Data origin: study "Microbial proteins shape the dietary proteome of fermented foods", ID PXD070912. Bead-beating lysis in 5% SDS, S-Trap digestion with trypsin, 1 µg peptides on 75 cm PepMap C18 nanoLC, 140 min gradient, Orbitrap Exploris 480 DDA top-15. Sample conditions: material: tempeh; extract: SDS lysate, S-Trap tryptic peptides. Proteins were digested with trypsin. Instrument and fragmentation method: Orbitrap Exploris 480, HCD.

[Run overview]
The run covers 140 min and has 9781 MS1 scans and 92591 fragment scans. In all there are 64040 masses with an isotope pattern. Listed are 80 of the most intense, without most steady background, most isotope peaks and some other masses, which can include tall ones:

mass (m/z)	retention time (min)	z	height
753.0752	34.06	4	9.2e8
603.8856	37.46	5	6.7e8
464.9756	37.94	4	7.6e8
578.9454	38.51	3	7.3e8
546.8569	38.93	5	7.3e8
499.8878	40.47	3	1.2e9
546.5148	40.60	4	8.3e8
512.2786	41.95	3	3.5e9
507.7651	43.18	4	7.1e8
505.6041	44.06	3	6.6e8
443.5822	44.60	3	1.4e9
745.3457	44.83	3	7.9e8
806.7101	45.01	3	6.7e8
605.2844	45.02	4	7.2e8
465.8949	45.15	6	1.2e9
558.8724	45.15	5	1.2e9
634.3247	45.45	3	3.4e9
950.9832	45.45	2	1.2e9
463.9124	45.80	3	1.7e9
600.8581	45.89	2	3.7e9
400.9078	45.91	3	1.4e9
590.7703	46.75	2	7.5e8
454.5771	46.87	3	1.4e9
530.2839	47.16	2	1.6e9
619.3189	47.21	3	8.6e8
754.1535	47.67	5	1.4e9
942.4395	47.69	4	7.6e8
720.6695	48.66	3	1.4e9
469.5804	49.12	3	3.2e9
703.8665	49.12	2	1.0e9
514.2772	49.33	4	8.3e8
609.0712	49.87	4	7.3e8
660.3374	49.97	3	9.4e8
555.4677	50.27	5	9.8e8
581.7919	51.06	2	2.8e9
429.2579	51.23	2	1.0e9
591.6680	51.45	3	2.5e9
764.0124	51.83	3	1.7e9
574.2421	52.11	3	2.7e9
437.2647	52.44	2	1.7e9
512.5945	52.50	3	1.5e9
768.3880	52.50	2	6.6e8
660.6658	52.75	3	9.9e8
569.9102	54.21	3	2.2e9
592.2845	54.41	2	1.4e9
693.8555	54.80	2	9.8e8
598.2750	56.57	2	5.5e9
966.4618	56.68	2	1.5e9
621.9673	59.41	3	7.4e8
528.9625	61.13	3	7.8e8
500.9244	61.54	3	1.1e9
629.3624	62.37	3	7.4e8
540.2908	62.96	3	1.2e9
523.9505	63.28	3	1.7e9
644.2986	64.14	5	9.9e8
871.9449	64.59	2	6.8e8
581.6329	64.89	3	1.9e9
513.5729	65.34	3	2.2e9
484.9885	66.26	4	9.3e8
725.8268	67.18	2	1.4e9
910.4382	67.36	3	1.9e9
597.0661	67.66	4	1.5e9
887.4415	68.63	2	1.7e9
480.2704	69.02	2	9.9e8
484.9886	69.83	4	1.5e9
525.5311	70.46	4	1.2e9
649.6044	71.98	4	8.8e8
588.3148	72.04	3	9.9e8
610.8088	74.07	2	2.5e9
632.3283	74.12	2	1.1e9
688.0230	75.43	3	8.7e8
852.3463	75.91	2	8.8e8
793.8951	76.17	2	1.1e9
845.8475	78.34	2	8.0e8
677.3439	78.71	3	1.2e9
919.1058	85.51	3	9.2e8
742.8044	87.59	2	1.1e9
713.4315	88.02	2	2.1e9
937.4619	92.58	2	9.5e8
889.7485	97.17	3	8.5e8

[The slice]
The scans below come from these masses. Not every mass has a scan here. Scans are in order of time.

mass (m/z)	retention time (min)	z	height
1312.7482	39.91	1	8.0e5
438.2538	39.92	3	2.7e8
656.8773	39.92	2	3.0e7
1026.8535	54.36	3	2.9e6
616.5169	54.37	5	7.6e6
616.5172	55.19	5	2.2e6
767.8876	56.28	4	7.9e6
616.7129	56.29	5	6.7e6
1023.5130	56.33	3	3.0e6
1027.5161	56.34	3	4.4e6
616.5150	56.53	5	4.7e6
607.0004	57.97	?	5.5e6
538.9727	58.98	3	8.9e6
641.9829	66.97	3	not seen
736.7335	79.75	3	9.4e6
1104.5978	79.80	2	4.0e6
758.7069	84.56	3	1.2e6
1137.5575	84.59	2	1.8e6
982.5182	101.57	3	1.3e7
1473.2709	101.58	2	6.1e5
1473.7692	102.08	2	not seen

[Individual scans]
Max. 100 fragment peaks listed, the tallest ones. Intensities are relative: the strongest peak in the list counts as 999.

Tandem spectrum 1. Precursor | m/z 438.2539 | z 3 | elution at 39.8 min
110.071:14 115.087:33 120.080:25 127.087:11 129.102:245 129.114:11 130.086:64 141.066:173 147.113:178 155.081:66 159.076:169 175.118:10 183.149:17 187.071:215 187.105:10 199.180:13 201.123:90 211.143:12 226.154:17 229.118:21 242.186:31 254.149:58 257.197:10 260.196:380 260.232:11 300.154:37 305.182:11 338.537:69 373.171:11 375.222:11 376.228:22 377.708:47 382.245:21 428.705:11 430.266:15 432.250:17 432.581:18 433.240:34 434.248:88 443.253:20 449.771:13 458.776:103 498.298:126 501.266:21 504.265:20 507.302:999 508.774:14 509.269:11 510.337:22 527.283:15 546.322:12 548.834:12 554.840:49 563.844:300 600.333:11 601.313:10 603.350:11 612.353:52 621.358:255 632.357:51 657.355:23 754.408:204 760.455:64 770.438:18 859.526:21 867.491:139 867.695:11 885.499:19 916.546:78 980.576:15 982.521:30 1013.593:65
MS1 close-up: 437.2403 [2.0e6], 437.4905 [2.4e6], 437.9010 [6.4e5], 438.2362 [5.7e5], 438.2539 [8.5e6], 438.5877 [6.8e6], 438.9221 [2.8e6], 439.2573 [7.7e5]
Possible identities:
1. ADLPGVKKEDLK (secure)
Peak identities: 127.087 (int. PG-CO); 129.102 (y1-H2O); 130.086 (y1-NH3); 147.113 (y1); 155.081 (int. PG); 159.076 (a2); 183.149 (int. LP-CO); 187.071 (b2); 201.123 (int. DL-CO); 211.143 (int. LP); 229.118 (int. DL); 242.186 (y2-H2O); 254.149 (int. PGV); 257.197 (int. KK); 260.196 (y2); 300.154 (b3); 338.537 (y9^3+); 373.171 (int. KED); 375.222 (y3); 382.245 (int. PGVK); 430.266 (y7^2+); 432.250 (p-H2O^3+); 432.581 (p-NH3^3+); 449.771 (y8-H2O^2+); 458.776 (y8^2+); 498.298 (y9-H2O^2+); 501.266 (int. KKED); 504.265 (y4); 507.302 (y9^2+); 510.337 (int. PGVKK); 527.283 (b10^2+); 554.840 (y10-H2O^2+); 563.844 (y10^2+); 612.353 (y11-H2O^2+); 621.358 (y11^2+); 632.357 (y5); 760.455 (y6); 859.526 (y7); 916.546 (y8); 1013.593 (y9)

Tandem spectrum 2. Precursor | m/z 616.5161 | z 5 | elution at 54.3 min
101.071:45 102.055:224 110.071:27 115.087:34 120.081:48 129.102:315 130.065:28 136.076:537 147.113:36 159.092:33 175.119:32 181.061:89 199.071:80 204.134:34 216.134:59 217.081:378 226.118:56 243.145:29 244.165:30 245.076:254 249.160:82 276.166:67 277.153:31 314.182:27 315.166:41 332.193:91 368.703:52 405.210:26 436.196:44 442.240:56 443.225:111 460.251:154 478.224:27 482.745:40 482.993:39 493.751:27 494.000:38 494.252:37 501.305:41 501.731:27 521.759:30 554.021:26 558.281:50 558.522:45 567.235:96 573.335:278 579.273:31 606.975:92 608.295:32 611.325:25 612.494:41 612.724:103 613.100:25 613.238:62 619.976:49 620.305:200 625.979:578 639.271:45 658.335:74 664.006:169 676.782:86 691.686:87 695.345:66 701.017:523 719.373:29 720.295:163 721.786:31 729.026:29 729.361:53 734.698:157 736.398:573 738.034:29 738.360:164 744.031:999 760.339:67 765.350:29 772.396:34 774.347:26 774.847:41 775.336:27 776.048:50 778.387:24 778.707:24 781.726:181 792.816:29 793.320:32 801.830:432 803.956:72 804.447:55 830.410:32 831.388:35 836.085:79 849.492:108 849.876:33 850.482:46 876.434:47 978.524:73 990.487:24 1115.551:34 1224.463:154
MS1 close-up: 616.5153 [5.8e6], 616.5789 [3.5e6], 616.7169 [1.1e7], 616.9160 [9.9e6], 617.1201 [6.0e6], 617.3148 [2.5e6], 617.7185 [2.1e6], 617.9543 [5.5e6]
Possible identities:
1. C(cam)TLNRN(deam)ALRRPSYTNGPQEIYIQQGK (uncertain)
2. C(cam)TLN(deam)RNALRRPSYTNGPQEIYIQQGK (outside chance)
3. C(cam)TLNRNALRRPSYTN(deam)GPQEIYIQQGK (outside chance)
Peak identities (top candidate): 101.071 (Q immonium); 102.055 (E immonium); 129.102 (y1-H2O); 136.076 (Y immonium); 147.113 (y1); 204.134 (y2); 226.118 (int. PQ); 249.160 (int. IY-CO); 277.153 (int. IY); 314.182 (y3-H2O); 315.166 (y3-NH3); 332.193 (y3); 368.703 (y6^2+); 405.210 (int. YIQ); 442.240 (y4-H2O); 443.225 (y4-NH3); 460.251 (y4); 573.335 (y5); 606.975 (b15^3+); 625.979 (b16^3+); 658.335 (b17^3+); 701.017 (b18^3+); 719.373 (y6-NH3); 736.398 (y6); 744.031 (b19^3+); 760.339 (b6); 781.726 (b20^3+); 836.085 (b21^3+); 978.524 (y8); 1115.551 (b19^2+)

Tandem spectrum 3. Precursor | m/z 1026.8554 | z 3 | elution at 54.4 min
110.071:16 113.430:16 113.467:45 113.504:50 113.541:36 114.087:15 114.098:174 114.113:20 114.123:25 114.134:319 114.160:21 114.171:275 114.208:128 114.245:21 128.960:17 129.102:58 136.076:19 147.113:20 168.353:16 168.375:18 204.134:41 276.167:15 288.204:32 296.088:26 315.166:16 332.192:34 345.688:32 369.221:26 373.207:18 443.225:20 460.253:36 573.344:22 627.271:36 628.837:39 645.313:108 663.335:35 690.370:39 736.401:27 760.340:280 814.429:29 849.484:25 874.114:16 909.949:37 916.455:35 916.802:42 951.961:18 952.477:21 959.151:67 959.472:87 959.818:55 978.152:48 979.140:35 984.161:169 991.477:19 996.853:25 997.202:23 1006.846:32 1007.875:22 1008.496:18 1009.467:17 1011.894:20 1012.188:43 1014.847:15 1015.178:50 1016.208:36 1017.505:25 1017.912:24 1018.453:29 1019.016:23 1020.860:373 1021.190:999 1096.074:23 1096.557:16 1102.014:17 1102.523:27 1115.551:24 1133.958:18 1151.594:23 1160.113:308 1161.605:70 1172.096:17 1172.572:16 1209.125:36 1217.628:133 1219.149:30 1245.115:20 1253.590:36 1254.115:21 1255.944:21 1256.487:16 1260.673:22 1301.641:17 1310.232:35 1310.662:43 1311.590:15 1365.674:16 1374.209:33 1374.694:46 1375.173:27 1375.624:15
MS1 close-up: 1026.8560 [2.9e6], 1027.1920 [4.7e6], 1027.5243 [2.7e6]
Possible identities:
1. C(cam)TLNRN(deam)ALRRPSYTNGPQEIYIQQGK (probable)
Peak identities: 129.102 (y1-H2O); 136.076 (Y immonium); 147.113 (y1); 204.134 (y2); 315.166 (y3-NH3); 332.192 (y3); 443.225 (y4-NH3); 460.253 (y4); 573.344 (y5); 628.837 (b10^2+); 645.313 (b5); 736.401 (y6); 760.340 (b6); 849.484 (y7); 909.949 (b15^2+); 1020.860 (p-H2O^3+); 1021.190 (p-NH3^3+); 1115.551 (b19^2+); 1151.594 (y20-NH3^2+); 1160.113 (y20^2+); 1172.096 (b20^2+); 1209.125 (y21-NH3^2+); 1217.628 (y21^2+); 1245.115 (b21-NH3^2+); 1260.673 (y11); 1301.641 (b22-NH3^2+); 1365.674 (b23-NH3^2+); 1374.209 (b23^2+); 1374.694 (y12)

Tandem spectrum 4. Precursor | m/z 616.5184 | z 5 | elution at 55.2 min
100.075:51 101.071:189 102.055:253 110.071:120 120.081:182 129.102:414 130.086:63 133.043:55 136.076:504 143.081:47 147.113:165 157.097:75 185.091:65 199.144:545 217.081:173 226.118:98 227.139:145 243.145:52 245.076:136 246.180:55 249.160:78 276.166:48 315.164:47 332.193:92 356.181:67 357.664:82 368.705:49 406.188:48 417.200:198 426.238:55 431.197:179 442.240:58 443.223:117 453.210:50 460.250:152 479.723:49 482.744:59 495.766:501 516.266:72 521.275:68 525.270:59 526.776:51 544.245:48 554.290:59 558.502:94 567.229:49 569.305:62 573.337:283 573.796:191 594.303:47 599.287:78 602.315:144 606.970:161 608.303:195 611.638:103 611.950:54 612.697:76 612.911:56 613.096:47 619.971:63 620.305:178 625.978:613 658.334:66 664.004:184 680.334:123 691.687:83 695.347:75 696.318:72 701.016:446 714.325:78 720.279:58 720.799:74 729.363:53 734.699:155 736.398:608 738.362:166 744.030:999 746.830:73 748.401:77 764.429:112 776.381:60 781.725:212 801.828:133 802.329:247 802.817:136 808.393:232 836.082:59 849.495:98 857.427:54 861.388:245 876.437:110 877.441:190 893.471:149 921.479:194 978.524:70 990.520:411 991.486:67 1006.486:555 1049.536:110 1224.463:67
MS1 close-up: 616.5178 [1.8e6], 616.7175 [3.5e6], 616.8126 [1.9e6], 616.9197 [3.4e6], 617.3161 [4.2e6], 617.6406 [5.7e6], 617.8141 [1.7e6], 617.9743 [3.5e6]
The same neutral mass as scan 3, at another charge. A modification may sit on another residue here, which would move the fragments between the two sites. The peaks in common include that scan's y1, y3, y4, y5 and y6.
Possible identities:
1. C(cam)TLNRNALRRPSYTN(deam)GPQEIYIQQGK (uncertain)
2. C(cam)TLNRNALRRPSYTNGPQEIYIQQGK selected as M+1 (outside chance)
3. C(cam)TLN(deam)RNALRRPSYTNGPQEIYIQQGK (outside chance)
4. C(cam)TLNRN(deam)ALRRPSYTNGPQEIYIQQGK (outside chance)
Peak identities (top candidate): 101.071 (Q immonium); 102.055 (E immonium); 129.102 (y1-H2O); 130.086 (y1-NH3); 133.043 (a1); 136.076 (Y immonium); 147.113 (y1); 315.164 (y3-NH3); 332.193 (y3); 368.705 (y6^2+); 442.240 (y4-H2O); 443.223 (y4-NH3); 460.250 (y4); 573.337 (y5); 602.315 (y10^2+); 606.970 (b15^3+); 612.911 (p-H2O^5+); 625.978 (b16^3+); 658.334 (b17^3+); 701.016 (b18^3+); 736.398 (y6); 744.030 (b19^3+); 781.725 (b20^3+); 836.082 (b21^3+); 978.524 (y8)

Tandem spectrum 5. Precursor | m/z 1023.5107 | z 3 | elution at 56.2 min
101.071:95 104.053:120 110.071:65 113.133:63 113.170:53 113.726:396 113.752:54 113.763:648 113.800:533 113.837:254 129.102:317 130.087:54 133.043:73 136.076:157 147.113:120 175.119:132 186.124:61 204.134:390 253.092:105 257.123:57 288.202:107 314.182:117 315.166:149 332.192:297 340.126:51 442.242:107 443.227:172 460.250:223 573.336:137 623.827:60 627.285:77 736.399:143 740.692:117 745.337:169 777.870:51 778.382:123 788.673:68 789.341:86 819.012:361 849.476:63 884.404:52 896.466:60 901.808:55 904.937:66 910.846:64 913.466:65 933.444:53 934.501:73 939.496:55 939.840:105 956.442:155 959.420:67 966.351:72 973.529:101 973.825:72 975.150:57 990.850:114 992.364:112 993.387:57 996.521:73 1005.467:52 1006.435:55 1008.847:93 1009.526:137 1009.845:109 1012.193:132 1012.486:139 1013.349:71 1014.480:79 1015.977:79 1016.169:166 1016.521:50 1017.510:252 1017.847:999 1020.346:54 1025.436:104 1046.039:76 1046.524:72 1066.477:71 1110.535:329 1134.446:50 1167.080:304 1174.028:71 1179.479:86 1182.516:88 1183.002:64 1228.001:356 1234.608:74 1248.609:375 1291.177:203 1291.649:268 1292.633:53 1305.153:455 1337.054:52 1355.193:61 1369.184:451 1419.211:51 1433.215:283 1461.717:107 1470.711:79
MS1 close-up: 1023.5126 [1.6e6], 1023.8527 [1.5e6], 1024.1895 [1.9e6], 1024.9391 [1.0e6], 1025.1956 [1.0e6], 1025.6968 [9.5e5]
Possible identities:
1. C(triox)TLNRNALRRPSYTNGPQEIYIQQGK (outside chance)
Peak identities: 101.071 (Q immonium); 129.102 (y1-H2O); 130.087 (y1-NH3); 136.076 (Y immonium); 147.113 (y1); 186.124 (y2-H2O); 204.134 (y2); 314.182 (y3-H2O); 315.166 (y3-NH3); 332.192 (y3); 442.242 (y4-H2O); 443.227 (y4-NH3); 460.250 (y4); 573.336 (y5); 623.827 (b10^2+); 736.399 (y6); 849.476 (y7); 901.808 (y23^3+); 904.937 (b15^2+); 933.444 (b16^2+); 939.496 (y24^3+); 1017.510 (p-H2O^3+); 1017.847 (p-NH3^3+); 1110.535 (b19^2+); 1167.080 (b20^2+); 1248.609 (b21^2+); 1305.153 (b22^2+); 1369.184 (b23^2+); 1433.215 (b24^2+); 1461.717 (b25^2+)

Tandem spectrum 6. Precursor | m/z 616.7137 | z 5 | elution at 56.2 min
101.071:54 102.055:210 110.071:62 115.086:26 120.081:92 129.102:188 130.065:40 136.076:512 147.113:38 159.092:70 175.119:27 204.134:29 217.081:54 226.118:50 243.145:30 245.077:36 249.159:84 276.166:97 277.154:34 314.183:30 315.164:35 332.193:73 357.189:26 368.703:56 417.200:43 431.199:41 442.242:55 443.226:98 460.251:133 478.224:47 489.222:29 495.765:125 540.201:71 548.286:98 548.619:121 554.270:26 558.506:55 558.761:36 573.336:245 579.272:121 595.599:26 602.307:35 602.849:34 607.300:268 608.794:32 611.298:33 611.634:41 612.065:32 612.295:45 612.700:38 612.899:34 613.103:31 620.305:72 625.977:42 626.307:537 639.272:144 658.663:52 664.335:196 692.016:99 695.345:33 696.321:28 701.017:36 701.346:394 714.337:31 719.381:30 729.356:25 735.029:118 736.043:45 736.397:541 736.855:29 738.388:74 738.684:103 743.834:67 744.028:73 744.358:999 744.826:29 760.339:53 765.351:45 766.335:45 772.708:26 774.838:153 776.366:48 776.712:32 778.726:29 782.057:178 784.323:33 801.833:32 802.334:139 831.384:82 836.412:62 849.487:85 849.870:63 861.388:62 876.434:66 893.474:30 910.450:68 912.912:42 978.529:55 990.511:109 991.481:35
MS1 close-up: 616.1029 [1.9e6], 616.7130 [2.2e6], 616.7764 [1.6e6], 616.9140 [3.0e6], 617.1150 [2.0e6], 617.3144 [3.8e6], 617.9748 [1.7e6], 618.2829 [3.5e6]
Compared with scan 3, the neutral mass is about 0.99 Da heavier. Recurring here: that scan's b6, y1, y2, y3, y4, y5, y6 and y7. Moved by the same mass, divided by the ion's charge: that scan's b15^2+ to 910.450.
Possible identities:
1. C(cam)TLNRN(deam)ALRRPSYTN(deam)GPQEIYIQQGK (uncertain)
2. C(cam)TLN(deam)RNALRRPSYTN(deam)GPQEIYIQQGK (outside chance)
Peak identities (top candidate): 101.071 (Q immonium); 102.055 (E immonium); 129.102 (y1-H2O); 136.076 (Y immonium); 147.113 (y1); 204.134 (y2); 217.081 (int. TN(deam)); 226.118 (int. PQ); 249.159 (int. IY-CO); 277.154 (int. IY); 314.183 (y3-H2O); 315.164 (y3-NH3); 332.193 (y3); 368.703 (y6^2+); 442.242 (y4-H2O); 443.226 (y4-NH3); 460.251 (y4); 489.222 (b4); 573.336 (y5); 607.300 (b15^3+); 613.103 (p-H2O^5+); 626.307 (b16^3+); 658.663 (b17^3+); 701.346 (b18^3+); 719.381 (y6-NH3); 736.397 (y6); 744.358 (b19^3+); 760.339 (b6); 782.057 (b20^3+); 831.384 (b7); 836.412 (b21^3+); 849.487 (y7); 910.450 (b15^2+); 978.529 (y8); 990.511 (y17^2+)

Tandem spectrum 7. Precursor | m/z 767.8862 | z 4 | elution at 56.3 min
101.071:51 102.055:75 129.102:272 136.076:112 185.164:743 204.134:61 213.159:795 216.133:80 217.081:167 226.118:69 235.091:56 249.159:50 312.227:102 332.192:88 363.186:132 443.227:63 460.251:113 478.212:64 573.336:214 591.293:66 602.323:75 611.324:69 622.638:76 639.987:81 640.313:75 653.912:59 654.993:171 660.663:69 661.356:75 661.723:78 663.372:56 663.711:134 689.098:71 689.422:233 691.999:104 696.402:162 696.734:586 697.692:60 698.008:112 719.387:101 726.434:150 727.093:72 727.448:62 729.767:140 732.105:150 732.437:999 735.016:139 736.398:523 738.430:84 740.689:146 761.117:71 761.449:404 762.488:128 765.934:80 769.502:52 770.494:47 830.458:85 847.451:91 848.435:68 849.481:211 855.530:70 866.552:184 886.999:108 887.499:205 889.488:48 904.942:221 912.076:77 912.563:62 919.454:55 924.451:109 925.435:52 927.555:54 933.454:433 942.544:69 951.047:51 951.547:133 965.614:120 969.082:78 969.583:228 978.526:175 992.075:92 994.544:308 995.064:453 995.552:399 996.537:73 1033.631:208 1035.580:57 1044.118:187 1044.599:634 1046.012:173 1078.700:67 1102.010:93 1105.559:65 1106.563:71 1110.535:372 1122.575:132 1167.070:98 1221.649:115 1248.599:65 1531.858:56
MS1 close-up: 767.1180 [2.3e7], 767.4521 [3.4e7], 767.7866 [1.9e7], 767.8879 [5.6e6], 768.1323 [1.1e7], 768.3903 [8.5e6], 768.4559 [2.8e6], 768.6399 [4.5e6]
Possible identities:
1. C(triox)TLNRNALRRPSYTNGPQEIYIQQGK (outside chance)
Peak identities: 101.071 (Q immonium); 102.055 (E immonium); 129.102 (y1-H2O); 136.076 (Y immonium); 204.134 (y2); 332.192 (y3); 443.227 (y4-NH3); 460.251 (y4); 573.336 (y5); 602.323 (y10^2+); 622.638 (b16^3+); 654.993 (b17^3+); 736.398 (y6); 740.689 (b19^3+); 849.481 (y7); 904.942 (b15^2+); 924.451 (b16-H2O^2+); 933.454 (b16^2+); 978.526 (y8); 1046.012 (b18^2+); 1102.010 (b19-NH3^2+); 1110.535 (b19^2+); 1167.070 (b20^2+); 1248.599 (b21^2+)

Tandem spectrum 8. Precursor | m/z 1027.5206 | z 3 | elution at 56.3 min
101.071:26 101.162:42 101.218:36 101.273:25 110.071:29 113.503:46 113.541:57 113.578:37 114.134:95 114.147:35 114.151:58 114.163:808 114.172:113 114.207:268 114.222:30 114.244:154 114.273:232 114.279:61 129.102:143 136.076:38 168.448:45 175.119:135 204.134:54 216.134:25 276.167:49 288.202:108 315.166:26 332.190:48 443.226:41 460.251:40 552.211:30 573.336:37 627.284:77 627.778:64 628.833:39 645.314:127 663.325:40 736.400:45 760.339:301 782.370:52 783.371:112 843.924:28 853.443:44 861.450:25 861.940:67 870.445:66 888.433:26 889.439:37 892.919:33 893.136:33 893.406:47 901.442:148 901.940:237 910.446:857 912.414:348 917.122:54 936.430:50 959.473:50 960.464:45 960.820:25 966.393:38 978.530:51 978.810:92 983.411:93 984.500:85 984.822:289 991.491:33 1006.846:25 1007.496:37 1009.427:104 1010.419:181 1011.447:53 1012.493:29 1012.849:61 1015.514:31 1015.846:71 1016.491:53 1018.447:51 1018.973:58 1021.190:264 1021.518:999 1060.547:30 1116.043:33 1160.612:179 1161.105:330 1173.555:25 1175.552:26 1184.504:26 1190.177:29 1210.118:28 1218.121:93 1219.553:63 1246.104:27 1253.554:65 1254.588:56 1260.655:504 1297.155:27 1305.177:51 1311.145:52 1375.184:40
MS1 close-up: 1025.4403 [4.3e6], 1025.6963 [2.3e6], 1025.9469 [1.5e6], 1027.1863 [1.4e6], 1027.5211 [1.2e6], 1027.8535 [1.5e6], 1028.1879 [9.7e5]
Possible identities:
1. C(cam)TLNRN(deam)ALRRPSYTNGPQEIYIQQGK selected as M+2 (uncertain)
2. C(cam)TLNRNALRRPSYTN(deam)GPQEIYIQQGK selected as M+2 (uncertain)
Peak identities (top candidate): 101.071 (Q immonium); 129.102 (y1-H2O); 136.076 (Y immonium); 204.134 (y2); 315.166 (y3-NH3); 332.190 (y3); 443.226 (y4-NH3); 460.251 (y4); 573.336 (y5); 628.833 (b10^2+); 645.314 (b5); 736.400 (y6); 760.339 (b6); 843.924 (b14-H2O^2+); 901.442 (b15-NH3^2+); 901.940 (b15-NH3^2+ M+1); 978.530 (y8); 1021.190 (p-NH3^3+); 1021.518 (p-NH3^3+ M+1); 1260.655 (y11)

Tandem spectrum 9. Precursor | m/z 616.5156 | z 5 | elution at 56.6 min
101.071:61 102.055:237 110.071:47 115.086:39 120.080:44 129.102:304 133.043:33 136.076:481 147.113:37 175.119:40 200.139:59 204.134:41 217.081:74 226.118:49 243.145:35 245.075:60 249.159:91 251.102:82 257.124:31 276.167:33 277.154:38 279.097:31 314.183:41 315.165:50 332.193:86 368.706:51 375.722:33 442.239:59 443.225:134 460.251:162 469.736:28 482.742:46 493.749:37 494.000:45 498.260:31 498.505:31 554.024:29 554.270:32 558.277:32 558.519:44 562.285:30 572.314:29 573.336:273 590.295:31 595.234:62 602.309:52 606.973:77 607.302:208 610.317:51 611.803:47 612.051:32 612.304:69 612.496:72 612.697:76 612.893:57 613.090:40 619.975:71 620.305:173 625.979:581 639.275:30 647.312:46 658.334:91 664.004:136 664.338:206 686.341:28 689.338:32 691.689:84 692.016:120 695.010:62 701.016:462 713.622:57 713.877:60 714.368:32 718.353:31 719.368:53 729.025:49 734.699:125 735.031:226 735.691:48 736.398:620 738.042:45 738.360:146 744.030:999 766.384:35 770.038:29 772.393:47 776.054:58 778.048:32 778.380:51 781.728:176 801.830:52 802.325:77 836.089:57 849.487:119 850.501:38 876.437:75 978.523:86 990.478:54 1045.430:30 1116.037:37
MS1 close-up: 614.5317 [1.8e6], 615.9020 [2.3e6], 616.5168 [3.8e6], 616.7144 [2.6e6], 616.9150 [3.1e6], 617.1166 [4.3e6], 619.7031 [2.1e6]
Same neutral mass as scan 3, at another charge, but 2 min later. A modification may sit on another residue here, which would move the fragments between the two sites. The peaks in common include scan 3's y1, y2, y3, y4, y5, y6 and y7.
Possible identities:
1. C(cam)TLNRNALRRPSYTN(deam)GPQEIYIQQGK (favoured)
2. C(cam)TLN(deam)RNALRRPSYTNGPQEIYIQQGK (outside chance)
3. C(cam)TLNRN(deam)ALRRPSYTNGPQEIYIQQGK (outside chance)
Peak identities (top candidate): 101.071 (Q immonium); 102.055 (E immonium); 129.102 (y1-H2O); 133.043 (a1); 136.076 (Y immonium); 147.113 (y1); 204.134 (y2); 217.081 (int. TN(deam)); 226.118 (int. PQ); 249.159 (int. IY-CO); 251.102 (int. SY); 257.124 (int. QQ); 277.154 (int. IY); 314.183 (y3-H2O); 315.165 (y3-NH3); 332.193 (y3); 368.706 (y6^2+); 442.239 (y4-H2O); 443.225 (y4-NH3); 460.251 (y4); 573.336 (y5); 606.973 (b15^3+); 625.979 (b16^3+); 658.334 (b17^3+); 701.016 (b18^3+); 719.368 (y6-NH3); 736.398 (y6); 744.030 (b19^3+); 781.728 (b20^3+); 836.089 (b21^3+); 849.487 (y7); 978.523 (y8)

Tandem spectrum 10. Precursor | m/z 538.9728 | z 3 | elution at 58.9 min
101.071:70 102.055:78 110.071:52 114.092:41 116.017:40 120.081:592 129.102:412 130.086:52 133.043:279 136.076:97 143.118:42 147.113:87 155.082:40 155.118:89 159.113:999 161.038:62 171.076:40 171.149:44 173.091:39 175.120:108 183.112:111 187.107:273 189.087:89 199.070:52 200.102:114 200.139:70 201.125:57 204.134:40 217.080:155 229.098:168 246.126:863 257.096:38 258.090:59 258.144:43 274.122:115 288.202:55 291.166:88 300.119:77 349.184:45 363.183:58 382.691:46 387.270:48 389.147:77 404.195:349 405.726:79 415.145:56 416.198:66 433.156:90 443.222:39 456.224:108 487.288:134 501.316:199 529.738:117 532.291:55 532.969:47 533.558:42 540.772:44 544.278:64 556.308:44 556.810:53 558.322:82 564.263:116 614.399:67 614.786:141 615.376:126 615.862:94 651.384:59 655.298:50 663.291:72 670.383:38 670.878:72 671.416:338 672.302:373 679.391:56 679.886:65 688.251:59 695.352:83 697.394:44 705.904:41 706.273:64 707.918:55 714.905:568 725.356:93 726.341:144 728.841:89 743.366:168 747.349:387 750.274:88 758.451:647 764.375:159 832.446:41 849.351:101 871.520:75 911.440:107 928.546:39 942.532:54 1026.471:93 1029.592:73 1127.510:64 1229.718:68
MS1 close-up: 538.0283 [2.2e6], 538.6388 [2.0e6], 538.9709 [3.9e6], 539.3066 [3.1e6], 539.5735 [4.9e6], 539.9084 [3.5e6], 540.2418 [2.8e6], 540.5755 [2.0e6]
Possible identities:
1. SVAQSLTEKLAPVSGK (secure)
Peak identities: 101.071 (Q immonium); 102.055 (E immonium); 129.102 (y1-H2O); 130.086 (y1-NH3); 147.113 (y1); 159.113 (a2); 187.107 (b2); 204.134 (y2); 258.144 (b3); 291.166 (y3); 487.288 (y5); 532.969 (p-H2O^3+); 556.308 (b11-NH3^2+); 556.810 (b11-NH3^2+ M+1); 558.322 (y6); 670.383 (y13-H2O^2+); 670.878 (y13-NH3^2+); 679.391 (y13^2+); 697.394 (b14-H2O^2+); 705.904 (y14-H2O^2+); 714.905 (y14^2+); 928.546 (y9); 1029.592 (y10); 1229.718 (y12)

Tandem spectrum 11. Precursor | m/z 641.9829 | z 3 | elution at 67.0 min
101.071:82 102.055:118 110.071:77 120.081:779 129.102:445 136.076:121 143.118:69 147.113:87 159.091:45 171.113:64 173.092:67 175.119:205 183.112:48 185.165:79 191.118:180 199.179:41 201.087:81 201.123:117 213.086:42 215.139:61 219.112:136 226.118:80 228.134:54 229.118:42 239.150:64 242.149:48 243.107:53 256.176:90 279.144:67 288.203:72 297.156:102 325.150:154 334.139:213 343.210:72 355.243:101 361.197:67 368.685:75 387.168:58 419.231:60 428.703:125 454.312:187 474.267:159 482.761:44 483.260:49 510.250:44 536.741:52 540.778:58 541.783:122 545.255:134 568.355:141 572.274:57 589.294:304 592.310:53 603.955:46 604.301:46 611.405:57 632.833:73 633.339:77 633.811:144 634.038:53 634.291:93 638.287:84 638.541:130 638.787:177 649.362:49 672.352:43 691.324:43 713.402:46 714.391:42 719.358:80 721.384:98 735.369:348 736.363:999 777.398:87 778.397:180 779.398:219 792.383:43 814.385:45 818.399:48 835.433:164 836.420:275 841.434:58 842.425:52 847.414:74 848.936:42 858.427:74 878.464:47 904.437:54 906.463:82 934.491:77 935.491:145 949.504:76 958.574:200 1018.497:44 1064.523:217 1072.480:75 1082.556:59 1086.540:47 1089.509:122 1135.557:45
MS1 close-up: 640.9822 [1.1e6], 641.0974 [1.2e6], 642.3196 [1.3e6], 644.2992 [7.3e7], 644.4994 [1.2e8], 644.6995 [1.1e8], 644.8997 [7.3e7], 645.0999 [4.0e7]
Possible identities:
1. VRVVNC(triox)QGNAVFDGELR (probable)
Peak identities: 101.071 (Q immonium); 102.055 (E immonium); 120.081 (b2-NH3^2+); 175.119 (y1); 239.150 (b2-NH3); 243.107 (int. GNA); 256.176 (b2); 288.203 (y2); 355.243 (b3); 368.685 (y6^2+); 454.312 (b4); 474.267 (y4); 536.741 (b10-NH3^2+); 545.255 (b10^2+); 568.355 (b5); 572.274 (y5-NH3); 589.294 (y5); 719.358 (b6); 736.363 (y6); 818.399 (y7-NH3); 835.433 (y7); 847.414 (b7); 904.437 (b8); 906.463 (y8); 1072.480 (b10-NH3); 1089.509 (b10)

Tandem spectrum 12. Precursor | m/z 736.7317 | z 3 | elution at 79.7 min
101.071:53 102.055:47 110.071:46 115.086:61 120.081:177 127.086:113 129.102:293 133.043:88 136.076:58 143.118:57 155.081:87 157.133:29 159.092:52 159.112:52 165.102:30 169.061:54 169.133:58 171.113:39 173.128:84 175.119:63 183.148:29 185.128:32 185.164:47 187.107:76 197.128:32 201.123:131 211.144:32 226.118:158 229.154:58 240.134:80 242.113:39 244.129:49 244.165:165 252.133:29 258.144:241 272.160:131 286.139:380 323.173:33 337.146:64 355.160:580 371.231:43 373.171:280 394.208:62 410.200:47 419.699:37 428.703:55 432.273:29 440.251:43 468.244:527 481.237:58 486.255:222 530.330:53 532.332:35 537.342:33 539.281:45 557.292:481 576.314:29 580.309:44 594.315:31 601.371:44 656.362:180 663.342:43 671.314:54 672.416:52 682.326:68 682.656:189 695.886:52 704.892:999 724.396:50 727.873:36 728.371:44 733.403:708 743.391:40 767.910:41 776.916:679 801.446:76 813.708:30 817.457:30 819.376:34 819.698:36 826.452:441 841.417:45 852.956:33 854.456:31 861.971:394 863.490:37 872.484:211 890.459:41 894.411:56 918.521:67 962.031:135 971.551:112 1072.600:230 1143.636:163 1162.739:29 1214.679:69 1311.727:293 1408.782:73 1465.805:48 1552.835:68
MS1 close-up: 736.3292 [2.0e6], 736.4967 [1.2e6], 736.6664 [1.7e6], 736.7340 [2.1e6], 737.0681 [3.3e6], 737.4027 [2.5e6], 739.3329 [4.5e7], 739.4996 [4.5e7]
Possible identities:
1. (ac)-SGVSLAVSGPPAATVAEAAGTKPK (secure)
Peak identities: 102.055 (a1); 127.086 (int. GP-CO); 129.102 (y1-H2O); 143.118 (int. AV-CO); 155.081 (int. GP); 157.133 (int. LA-CO); 159.112 (int. VS-CO); 169.061 (b2-H2O); 171.113 (int. AV); 173.128 (int. SL-CO); 185.128 (int. LA); 187.107 (int. VS); 201.123 (int. SL); 226.118 (int. GVS-H2O); 240.134 (int. PAA); 242.113 (int. SGP); 244.129 (int. GVS); 244.165 (y2); 252.133 (int. GPP); 258.144 (a3); 272.160 (int. SLA); 286.139 (b3); 323.173 (int. GPPA); 355.160 (b4-H2O); 371.231 (int. VSLA); 373.171 (b4); 440.251 (int. PAATV); 468.244 (b5-H2O); 486.255 (b5); 530.330 (y5); 539.281 (b6-H2O); 557.292 (b6); 601.371 (y6); 656.362 (b7); 695.886 (y15-H2O^2+); 704.892 (y15^2+); 724.396 (y16-H2O^2+); 733.403 (y16^2+); 743.391 (b8); 767.910 (y17-H2O^2+); 776.916 (y17^2+); 801.446 (y8); 817.457 (y18-H2O^2+); 826.452 (y18^2+); 861.971 (y19^2+); 872.484 (y9); 918.521 (y20^2+); 962.031 (y21^2+); 971.551 (y10); 1072.600 (y11); 1143.636 (y12); 1214.679 (y13); 1311.727 (y14); 1408.782 (y15); 1465.805 (y16); 1552.835 (y17)

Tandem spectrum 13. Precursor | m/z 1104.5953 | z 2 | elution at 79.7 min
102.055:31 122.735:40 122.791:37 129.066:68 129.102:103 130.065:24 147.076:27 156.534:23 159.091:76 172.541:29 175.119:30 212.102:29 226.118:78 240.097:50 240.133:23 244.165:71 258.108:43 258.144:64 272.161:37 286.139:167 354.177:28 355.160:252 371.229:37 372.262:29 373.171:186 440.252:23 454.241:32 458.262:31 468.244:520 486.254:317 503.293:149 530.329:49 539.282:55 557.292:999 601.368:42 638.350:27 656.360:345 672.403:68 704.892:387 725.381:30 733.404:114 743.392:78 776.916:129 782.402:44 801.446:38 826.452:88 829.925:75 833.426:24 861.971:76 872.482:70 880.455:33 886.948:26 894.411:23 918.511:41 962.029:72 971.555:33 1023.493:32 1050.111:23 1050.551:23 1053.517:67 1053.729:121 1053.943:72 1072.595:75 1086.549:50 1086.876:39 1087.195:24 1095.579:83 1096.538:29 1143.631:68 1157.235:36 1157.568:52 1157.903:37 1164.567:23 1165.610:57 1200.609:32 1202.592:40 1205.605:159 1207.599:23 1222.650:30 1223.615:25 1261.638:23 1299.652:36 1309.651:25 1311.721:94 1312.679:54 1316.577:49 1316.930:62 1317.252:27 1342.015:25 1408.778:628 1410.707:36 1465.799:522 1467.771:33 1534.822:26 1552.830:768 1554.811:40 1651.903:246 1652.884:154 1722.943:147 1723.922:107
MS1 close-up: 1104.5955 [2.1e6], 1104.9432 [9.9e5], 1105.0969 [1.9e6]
The same neutral mass as scan 12, at another charge and at about the same time. The peaks in common include scan 12's y16, y16^2+, y17, y17^2+, y18^2+, y19^2+, y20^2+ and y21^2+.
Possible identities:
1. (ac)-SGVSLAVSGPPAATVAEAAGTKPK (secure)
Peak identities: 102.055 (a1); 129.066 (int. AG); 129.102 (y1-H2O); 240.133 (int. PAA); 244.165 (y2); 258.144 (a3); 272.161 (int. SLA); 286.139 (b3); 355.160 (b4-H2O); 371.229 (int. VSLA); 372.262 (y3); 373.171 (b4); 440.252 (int. PAATV); 458.262 (a5); 468.244 (b5-H2O); 486.254 (b5); 530.329 (y5); 539.282 (b6-H2O); 557.292 (b6); 601.368 (y6); 638.350 (b7-H2O); 656.360 (b7); 672.403 (y7); 704.892 (y15^2+); 725.381 (b8-H2O); 733.404 (y16^2+); 743.392 (b8); 776.916 (y17^2+); 782.402 (b9-H2O); 801.446 (y8); 826.452 (y18^2+); 861.971 (y19^2+); 872.482 (y9); 918.511 (y20^2+); 962.029 (y21^2+); 971.555 (y10); 1072.595 (y11); 1143.631 (y12); 1311.721 (y14); 1408.778 (y15); 1465.799 (y16); 1534.822 (y17-H2O); 1552.830 (y17); 1651.903 (y18); 1722.943 (y19)

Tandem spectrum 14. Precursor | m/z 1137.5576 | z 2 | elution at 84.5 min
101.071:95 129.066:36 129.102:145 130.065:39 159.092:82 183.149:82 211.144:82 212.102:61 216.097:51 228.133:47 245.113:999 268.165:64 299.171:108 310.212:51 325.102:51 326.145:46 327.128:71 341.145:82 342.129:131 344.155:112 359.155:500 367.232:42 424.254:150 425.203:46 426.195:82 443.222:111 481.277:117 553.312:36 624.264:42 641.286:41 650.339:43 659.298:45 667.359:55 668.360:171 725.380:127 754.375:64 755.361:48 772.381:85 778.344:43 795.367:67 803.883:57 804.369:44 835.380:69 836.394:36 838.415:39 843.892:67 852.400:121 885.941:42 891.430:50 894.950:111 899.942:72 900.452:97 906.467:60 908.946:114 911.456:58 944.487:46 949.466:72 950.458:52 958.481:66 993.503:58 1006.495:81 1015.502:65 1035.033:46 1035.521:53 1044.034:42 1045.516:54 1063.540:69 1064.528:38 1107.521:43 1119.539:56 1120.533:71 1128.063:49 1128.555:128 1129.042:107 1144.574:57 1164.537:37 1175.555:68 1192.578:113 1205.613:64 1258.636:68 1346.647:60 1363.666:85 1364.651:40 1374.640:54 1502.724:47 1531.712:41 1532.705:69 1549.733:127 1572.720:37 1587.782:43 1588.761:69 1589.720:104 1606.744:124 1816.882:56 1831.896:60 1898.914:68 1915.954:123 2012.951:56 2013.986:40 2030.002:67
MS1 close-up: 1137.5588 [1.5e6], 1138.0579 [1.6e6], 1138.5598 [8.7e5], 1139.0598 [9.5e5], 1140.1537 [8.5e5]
Possible identities:
1. QSQVSELKYEGNWGPLVNPE (secure)
Peak identities: 101.071 (a1); 159.092 (W immonium); 183.149 (int. PL-CO); 211.144 (int. PL); 212.102 (int. NP); 216.097 (b2); 228.133 (int. QV); 245.113 (y2); 268.165 (int. GPL); 310.212 (int. PLV); 326.145 (b3-H2O); 327.128 (b3-NH3); 341.145 (y3-H2O); 342.129 (y3-NH3); 344.155 (b3); 359.155 (y3); 367.232 (int. GPLV); 424.254 (int. PLVN); 426.195 (b4-NH3); 443.222 (b4); 641.286 (b6-H2O); 659.298 (b6); 668.360 (y6); 725.380 (y7); 754.375 (b7-H2O); 755.361 (b7-NH3); 772.381 (b7); 795.367 (b14-NH3^2+); 803.883 (b14^2+); 843.892 (b15-NH3^2+); 852.400 (b15^2+); 899.942 (b16-H2O^2+); 908.946 (b16^2+); 911.456 (y8); 949.466 (b17-H2O^2+); 958.481 (b17^2+); 1006.495 (b18-H2O^2+); 1015.502 (b18^2+); 1045.516 (b9-H2O); 1063.540 (b9); 1064.528 (y10-H2O); 1128.555 (p-H2O^2+); 1129.042 (p-NH3^2+); 1175.555 (b10-NH3); 1192.578 (b10); 1374.640 (y12); 1502.724 (y13); 1531.712 (b13-H2O); 1532.705 (b13-NH3); 1549.733 (b13); 1589.720 (b14-NH3); 1606.744 (b14); 1816.882 (b16); 1831.896 (y16); 1898.914 (b17-NH3); 1915.954 (b17); 2012.951 (b18-NH3); 2030.002 (b18)

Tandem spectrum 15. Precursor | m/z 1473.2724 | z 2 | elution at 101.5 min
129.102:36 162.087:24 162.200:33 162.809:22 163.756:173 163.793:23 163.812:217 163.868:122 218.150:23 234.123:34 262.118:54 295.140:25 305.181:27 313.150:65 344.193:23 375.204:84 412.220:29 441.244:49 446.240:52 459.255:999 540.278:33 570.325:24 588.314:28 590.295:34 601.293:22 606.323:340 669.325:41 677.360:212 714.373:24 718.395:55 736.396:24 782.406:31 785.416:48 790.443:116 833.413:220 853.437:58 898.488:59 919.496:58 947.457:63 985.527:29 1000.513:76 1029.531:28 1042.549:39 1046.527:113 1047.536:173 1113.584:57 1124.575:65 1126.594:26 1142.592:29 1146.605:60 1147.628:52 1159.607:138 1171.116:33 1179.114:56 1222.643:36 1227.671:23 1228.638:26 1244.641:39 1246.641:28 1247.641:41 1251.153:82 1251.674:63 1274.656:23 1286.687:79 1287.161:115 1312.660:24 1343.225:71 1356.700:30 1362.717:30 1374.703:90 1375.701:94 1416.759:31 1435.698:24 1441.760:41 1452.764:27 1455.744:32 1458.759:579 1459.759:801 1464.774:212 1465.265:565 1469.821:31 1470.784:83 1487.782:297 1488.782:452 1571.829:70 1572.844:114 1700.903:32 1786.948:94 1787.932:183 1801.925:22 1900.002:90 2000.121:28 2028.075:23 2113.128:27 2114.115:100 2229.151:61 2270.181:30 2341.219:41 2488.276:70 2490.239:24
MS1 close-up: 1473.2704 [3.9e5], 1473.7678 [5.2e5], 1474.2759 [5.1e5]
Possible identities:
1. NFLAGSKDNVISQIPSQVQELAFPGSAK (secure)
Peak identities: 129.102 (y1-H2O); 218.150 (y2); 234.123 (a2); 262.118 (b2); 295.140 (int. PSQ-H2O); 305.181 (y3); 313.150 (int. PSQ); 344.193 (y4-H2O); 375.204 (b3); 412.220 (int. PSQV); 441.244 (y5-H2O); 446.240 (b4); 459.255 (y5); 540.278 (int. PSQVQ); 588.314 (y6-H2O); 590.295 (b6); 606.323 (y6); 677.360 (y7); 718.395 (b7); 790.443 (y8); 833.413 (b8); 919.496 (y9); 947.457 (b9); 1029.531 (y10-H2O); 1046.527 (b10); 1047.536 (y10); 1126.594 (b21-NH3^2+); 1142.592 (b11-NH3); 1146.605 (y11); 1159.607 (b11); 1228.638 (b12-H2O); 1246.641 (b12); 1247.641 (b12 M+1); 1274.656 (y12); 1312.660 (b25-NH3^2+); 1356.700 (b13-H2O); 1374.703 (b13); 1375.701 (b13 M+1); 1458.759 (y14); 1459.759 (y14 M+1); 1464.774 (p-NH3^2+); 1465.265 (p-NH3^2+ M+1); 1487.782 (b14); 1488.782 (b14 M+1); 1571.829 (y15); 1572.844 (y15 M+1); 1786.948 (y17); 1900.002 (y18); 2113.128 (y20)

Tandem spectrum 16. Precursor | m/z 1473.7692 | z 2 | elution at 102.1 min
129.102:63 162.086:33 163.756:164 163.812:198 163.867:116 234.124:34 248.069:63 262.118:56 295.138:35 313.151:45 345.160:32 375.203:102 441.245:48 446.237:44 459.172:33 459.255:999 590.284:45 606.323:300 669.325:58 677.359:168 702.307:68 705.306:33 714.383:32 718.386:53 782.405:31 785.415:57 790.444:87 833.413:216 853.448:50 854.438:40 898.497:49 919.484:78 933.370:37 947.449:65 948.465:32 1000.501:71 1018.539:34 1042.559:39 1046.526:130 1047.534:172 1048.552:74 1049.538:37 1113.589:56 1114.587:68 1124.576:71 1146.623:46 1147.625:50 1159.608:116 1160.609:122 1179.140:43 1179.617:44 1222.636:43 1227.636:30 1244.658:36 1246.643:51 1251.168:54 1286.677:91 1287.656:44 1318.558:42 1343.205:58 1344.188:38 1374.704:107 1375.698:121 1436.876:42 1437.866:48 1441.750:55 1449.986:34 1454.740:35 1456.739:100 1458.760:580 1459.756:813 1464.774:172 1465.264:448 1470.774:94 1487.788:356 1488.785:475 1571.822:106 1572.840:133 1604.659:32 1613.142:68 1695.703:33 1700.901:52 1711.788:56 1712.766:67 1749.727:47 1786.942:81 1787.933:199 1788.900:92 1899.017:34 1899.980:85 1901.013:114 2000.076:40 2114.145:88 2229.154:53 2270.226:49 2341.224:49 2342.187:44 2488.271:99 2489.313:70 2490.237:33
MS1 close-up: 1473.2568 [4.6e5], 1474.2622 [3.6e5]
Relative to scan 15, this peptide measures about 0.99 Da heavier. Recurring here: scan 15's b14, y5, y6, y7, y8, y9, y10 and y11. Moved by the same mass: scan 15's y14 to 1459.756, y15 to 1572.840, y17 to 1787.933, y18 to 1901.013, y20 to 2114.145.
Possible identities:
1. NFLAGSKDNVISQIPSQ(deam)VQELAFPGSAK (probable)
2. NFLAGSKDNVISQ(deam)IPSQVQELAFPGSAK (outside chance)
Peak identities (top candidate): 129.102 (y1-H2O); 234.124 (a2); 262.118 (b2); 313.151 (int. PGSA); 375.203 (b3); 441.245 (y5-H2O); 446.237 (b4); 459.255 (y5); 590.284 (b6); 606.323 (y6); 677.359 (y7); 718.386 (b7); 790.444 (y8); 833.413 (b8); 919.484 (y9); 947.449 (b9); 1046.526 (b10); 1047.534 (y10); 1048.552 (y20-H2O^2+); 1146.623 (y11); 1147.625 (y11 M+1); 1159.608 (b11); 1160.609 (b11 M+1); 1179.140 (y22^2+); 1222.636 (y23^2+); 1244.658 (b23^2+); 1246.643 (b12); 1251.168 (y24^2+); 1286.677 (y25^2+); 1343.205 (y26^2+); 1374.704 (b13); 1375.698 (b13 M+1); 1441.750 (y14-H2O); 1459.756 (y14); 1464.774 (p-H2O^2+); 1465.264 (p-NH3^2+); 1470.774 (b14-NH3); 1487.788 (b14); 1488.785 (b14 M+1); 1572.840 (y15); 1700.901 (y16); 1787.933 (y17); 1899.980 (b18); 1901.013 (y18); 2000.076 (y19); 2114.145 (y20); 2229.154 (y21); 2341.224 (b22); 2488.271 (b23)

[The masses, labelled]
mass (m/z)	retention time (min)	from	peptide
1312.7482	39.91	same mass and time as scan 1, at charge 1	ADLPGVKKEDLK
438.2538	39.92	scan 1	ADLPGVKKEDLK
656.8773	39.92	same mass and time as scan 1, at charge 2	ADLPGVKKEDLK
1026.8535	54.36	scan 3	C(cam)TLNRN(deam)ALRRPSYTNGPQEIYIQQGK
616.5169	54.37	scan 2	C(cam)TLNRN(deam)ALRRPSYTNGPQEIYIQQGK (site uncertain)
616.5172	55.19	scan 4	C(cam)TLNRNALRRPSYTN(deam)GPQEIYIQQGK (modification uncertain)
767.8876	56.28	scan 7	C(triox)TLNRNALRRPSYTNGPQEIYIQQGK (only a guess)
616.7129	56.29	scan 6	C(cam)TLNRN(deam)ALRRPSYTN(deam)GPQEIYIQQGK (site uncertain)
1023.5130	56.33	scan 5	C(triox)TLNRNALRRPSYTNGPQEIYIQQGK (only a guess)
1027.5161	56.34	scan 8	C(cam)TLNRN(deam)ALRRPSYTNGPQEIYIQQGK selected as M+2 (uncertain)
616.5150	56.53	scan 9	C(cam)TLNRNALRRPSYTN(deam)GPQEIYIQQGK (site uncertain)
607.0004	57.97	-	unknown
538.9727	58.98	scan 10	SVAQSLTEKLAPVSGK
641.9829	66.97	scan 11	VRVVNC(triox)QGNAVFDGELR
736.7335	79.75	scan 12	(ac)-SGVSLAVSGPPAATVAEAAGTKPK
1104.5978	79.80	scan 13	(ac)-SGVSLAVSGPPAATVAEAAGTKPK
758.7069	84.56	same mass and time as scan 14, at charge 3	QSQVSELKYEGNWGPLVNPE
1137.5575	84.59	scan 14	QSQVSELKYEGNWGPLVNPE
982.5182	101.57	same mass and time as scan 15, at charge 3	NFLAGSKDNVISQIPSQVQELAFPGSAK
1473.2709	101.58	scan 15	NFLAGSKDNVISQIPSQVQELAFPGSAK
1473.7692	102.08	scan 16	NFLAGSKDNVISQIPSQ(deam)VQELAFPGSAK (site uncertain)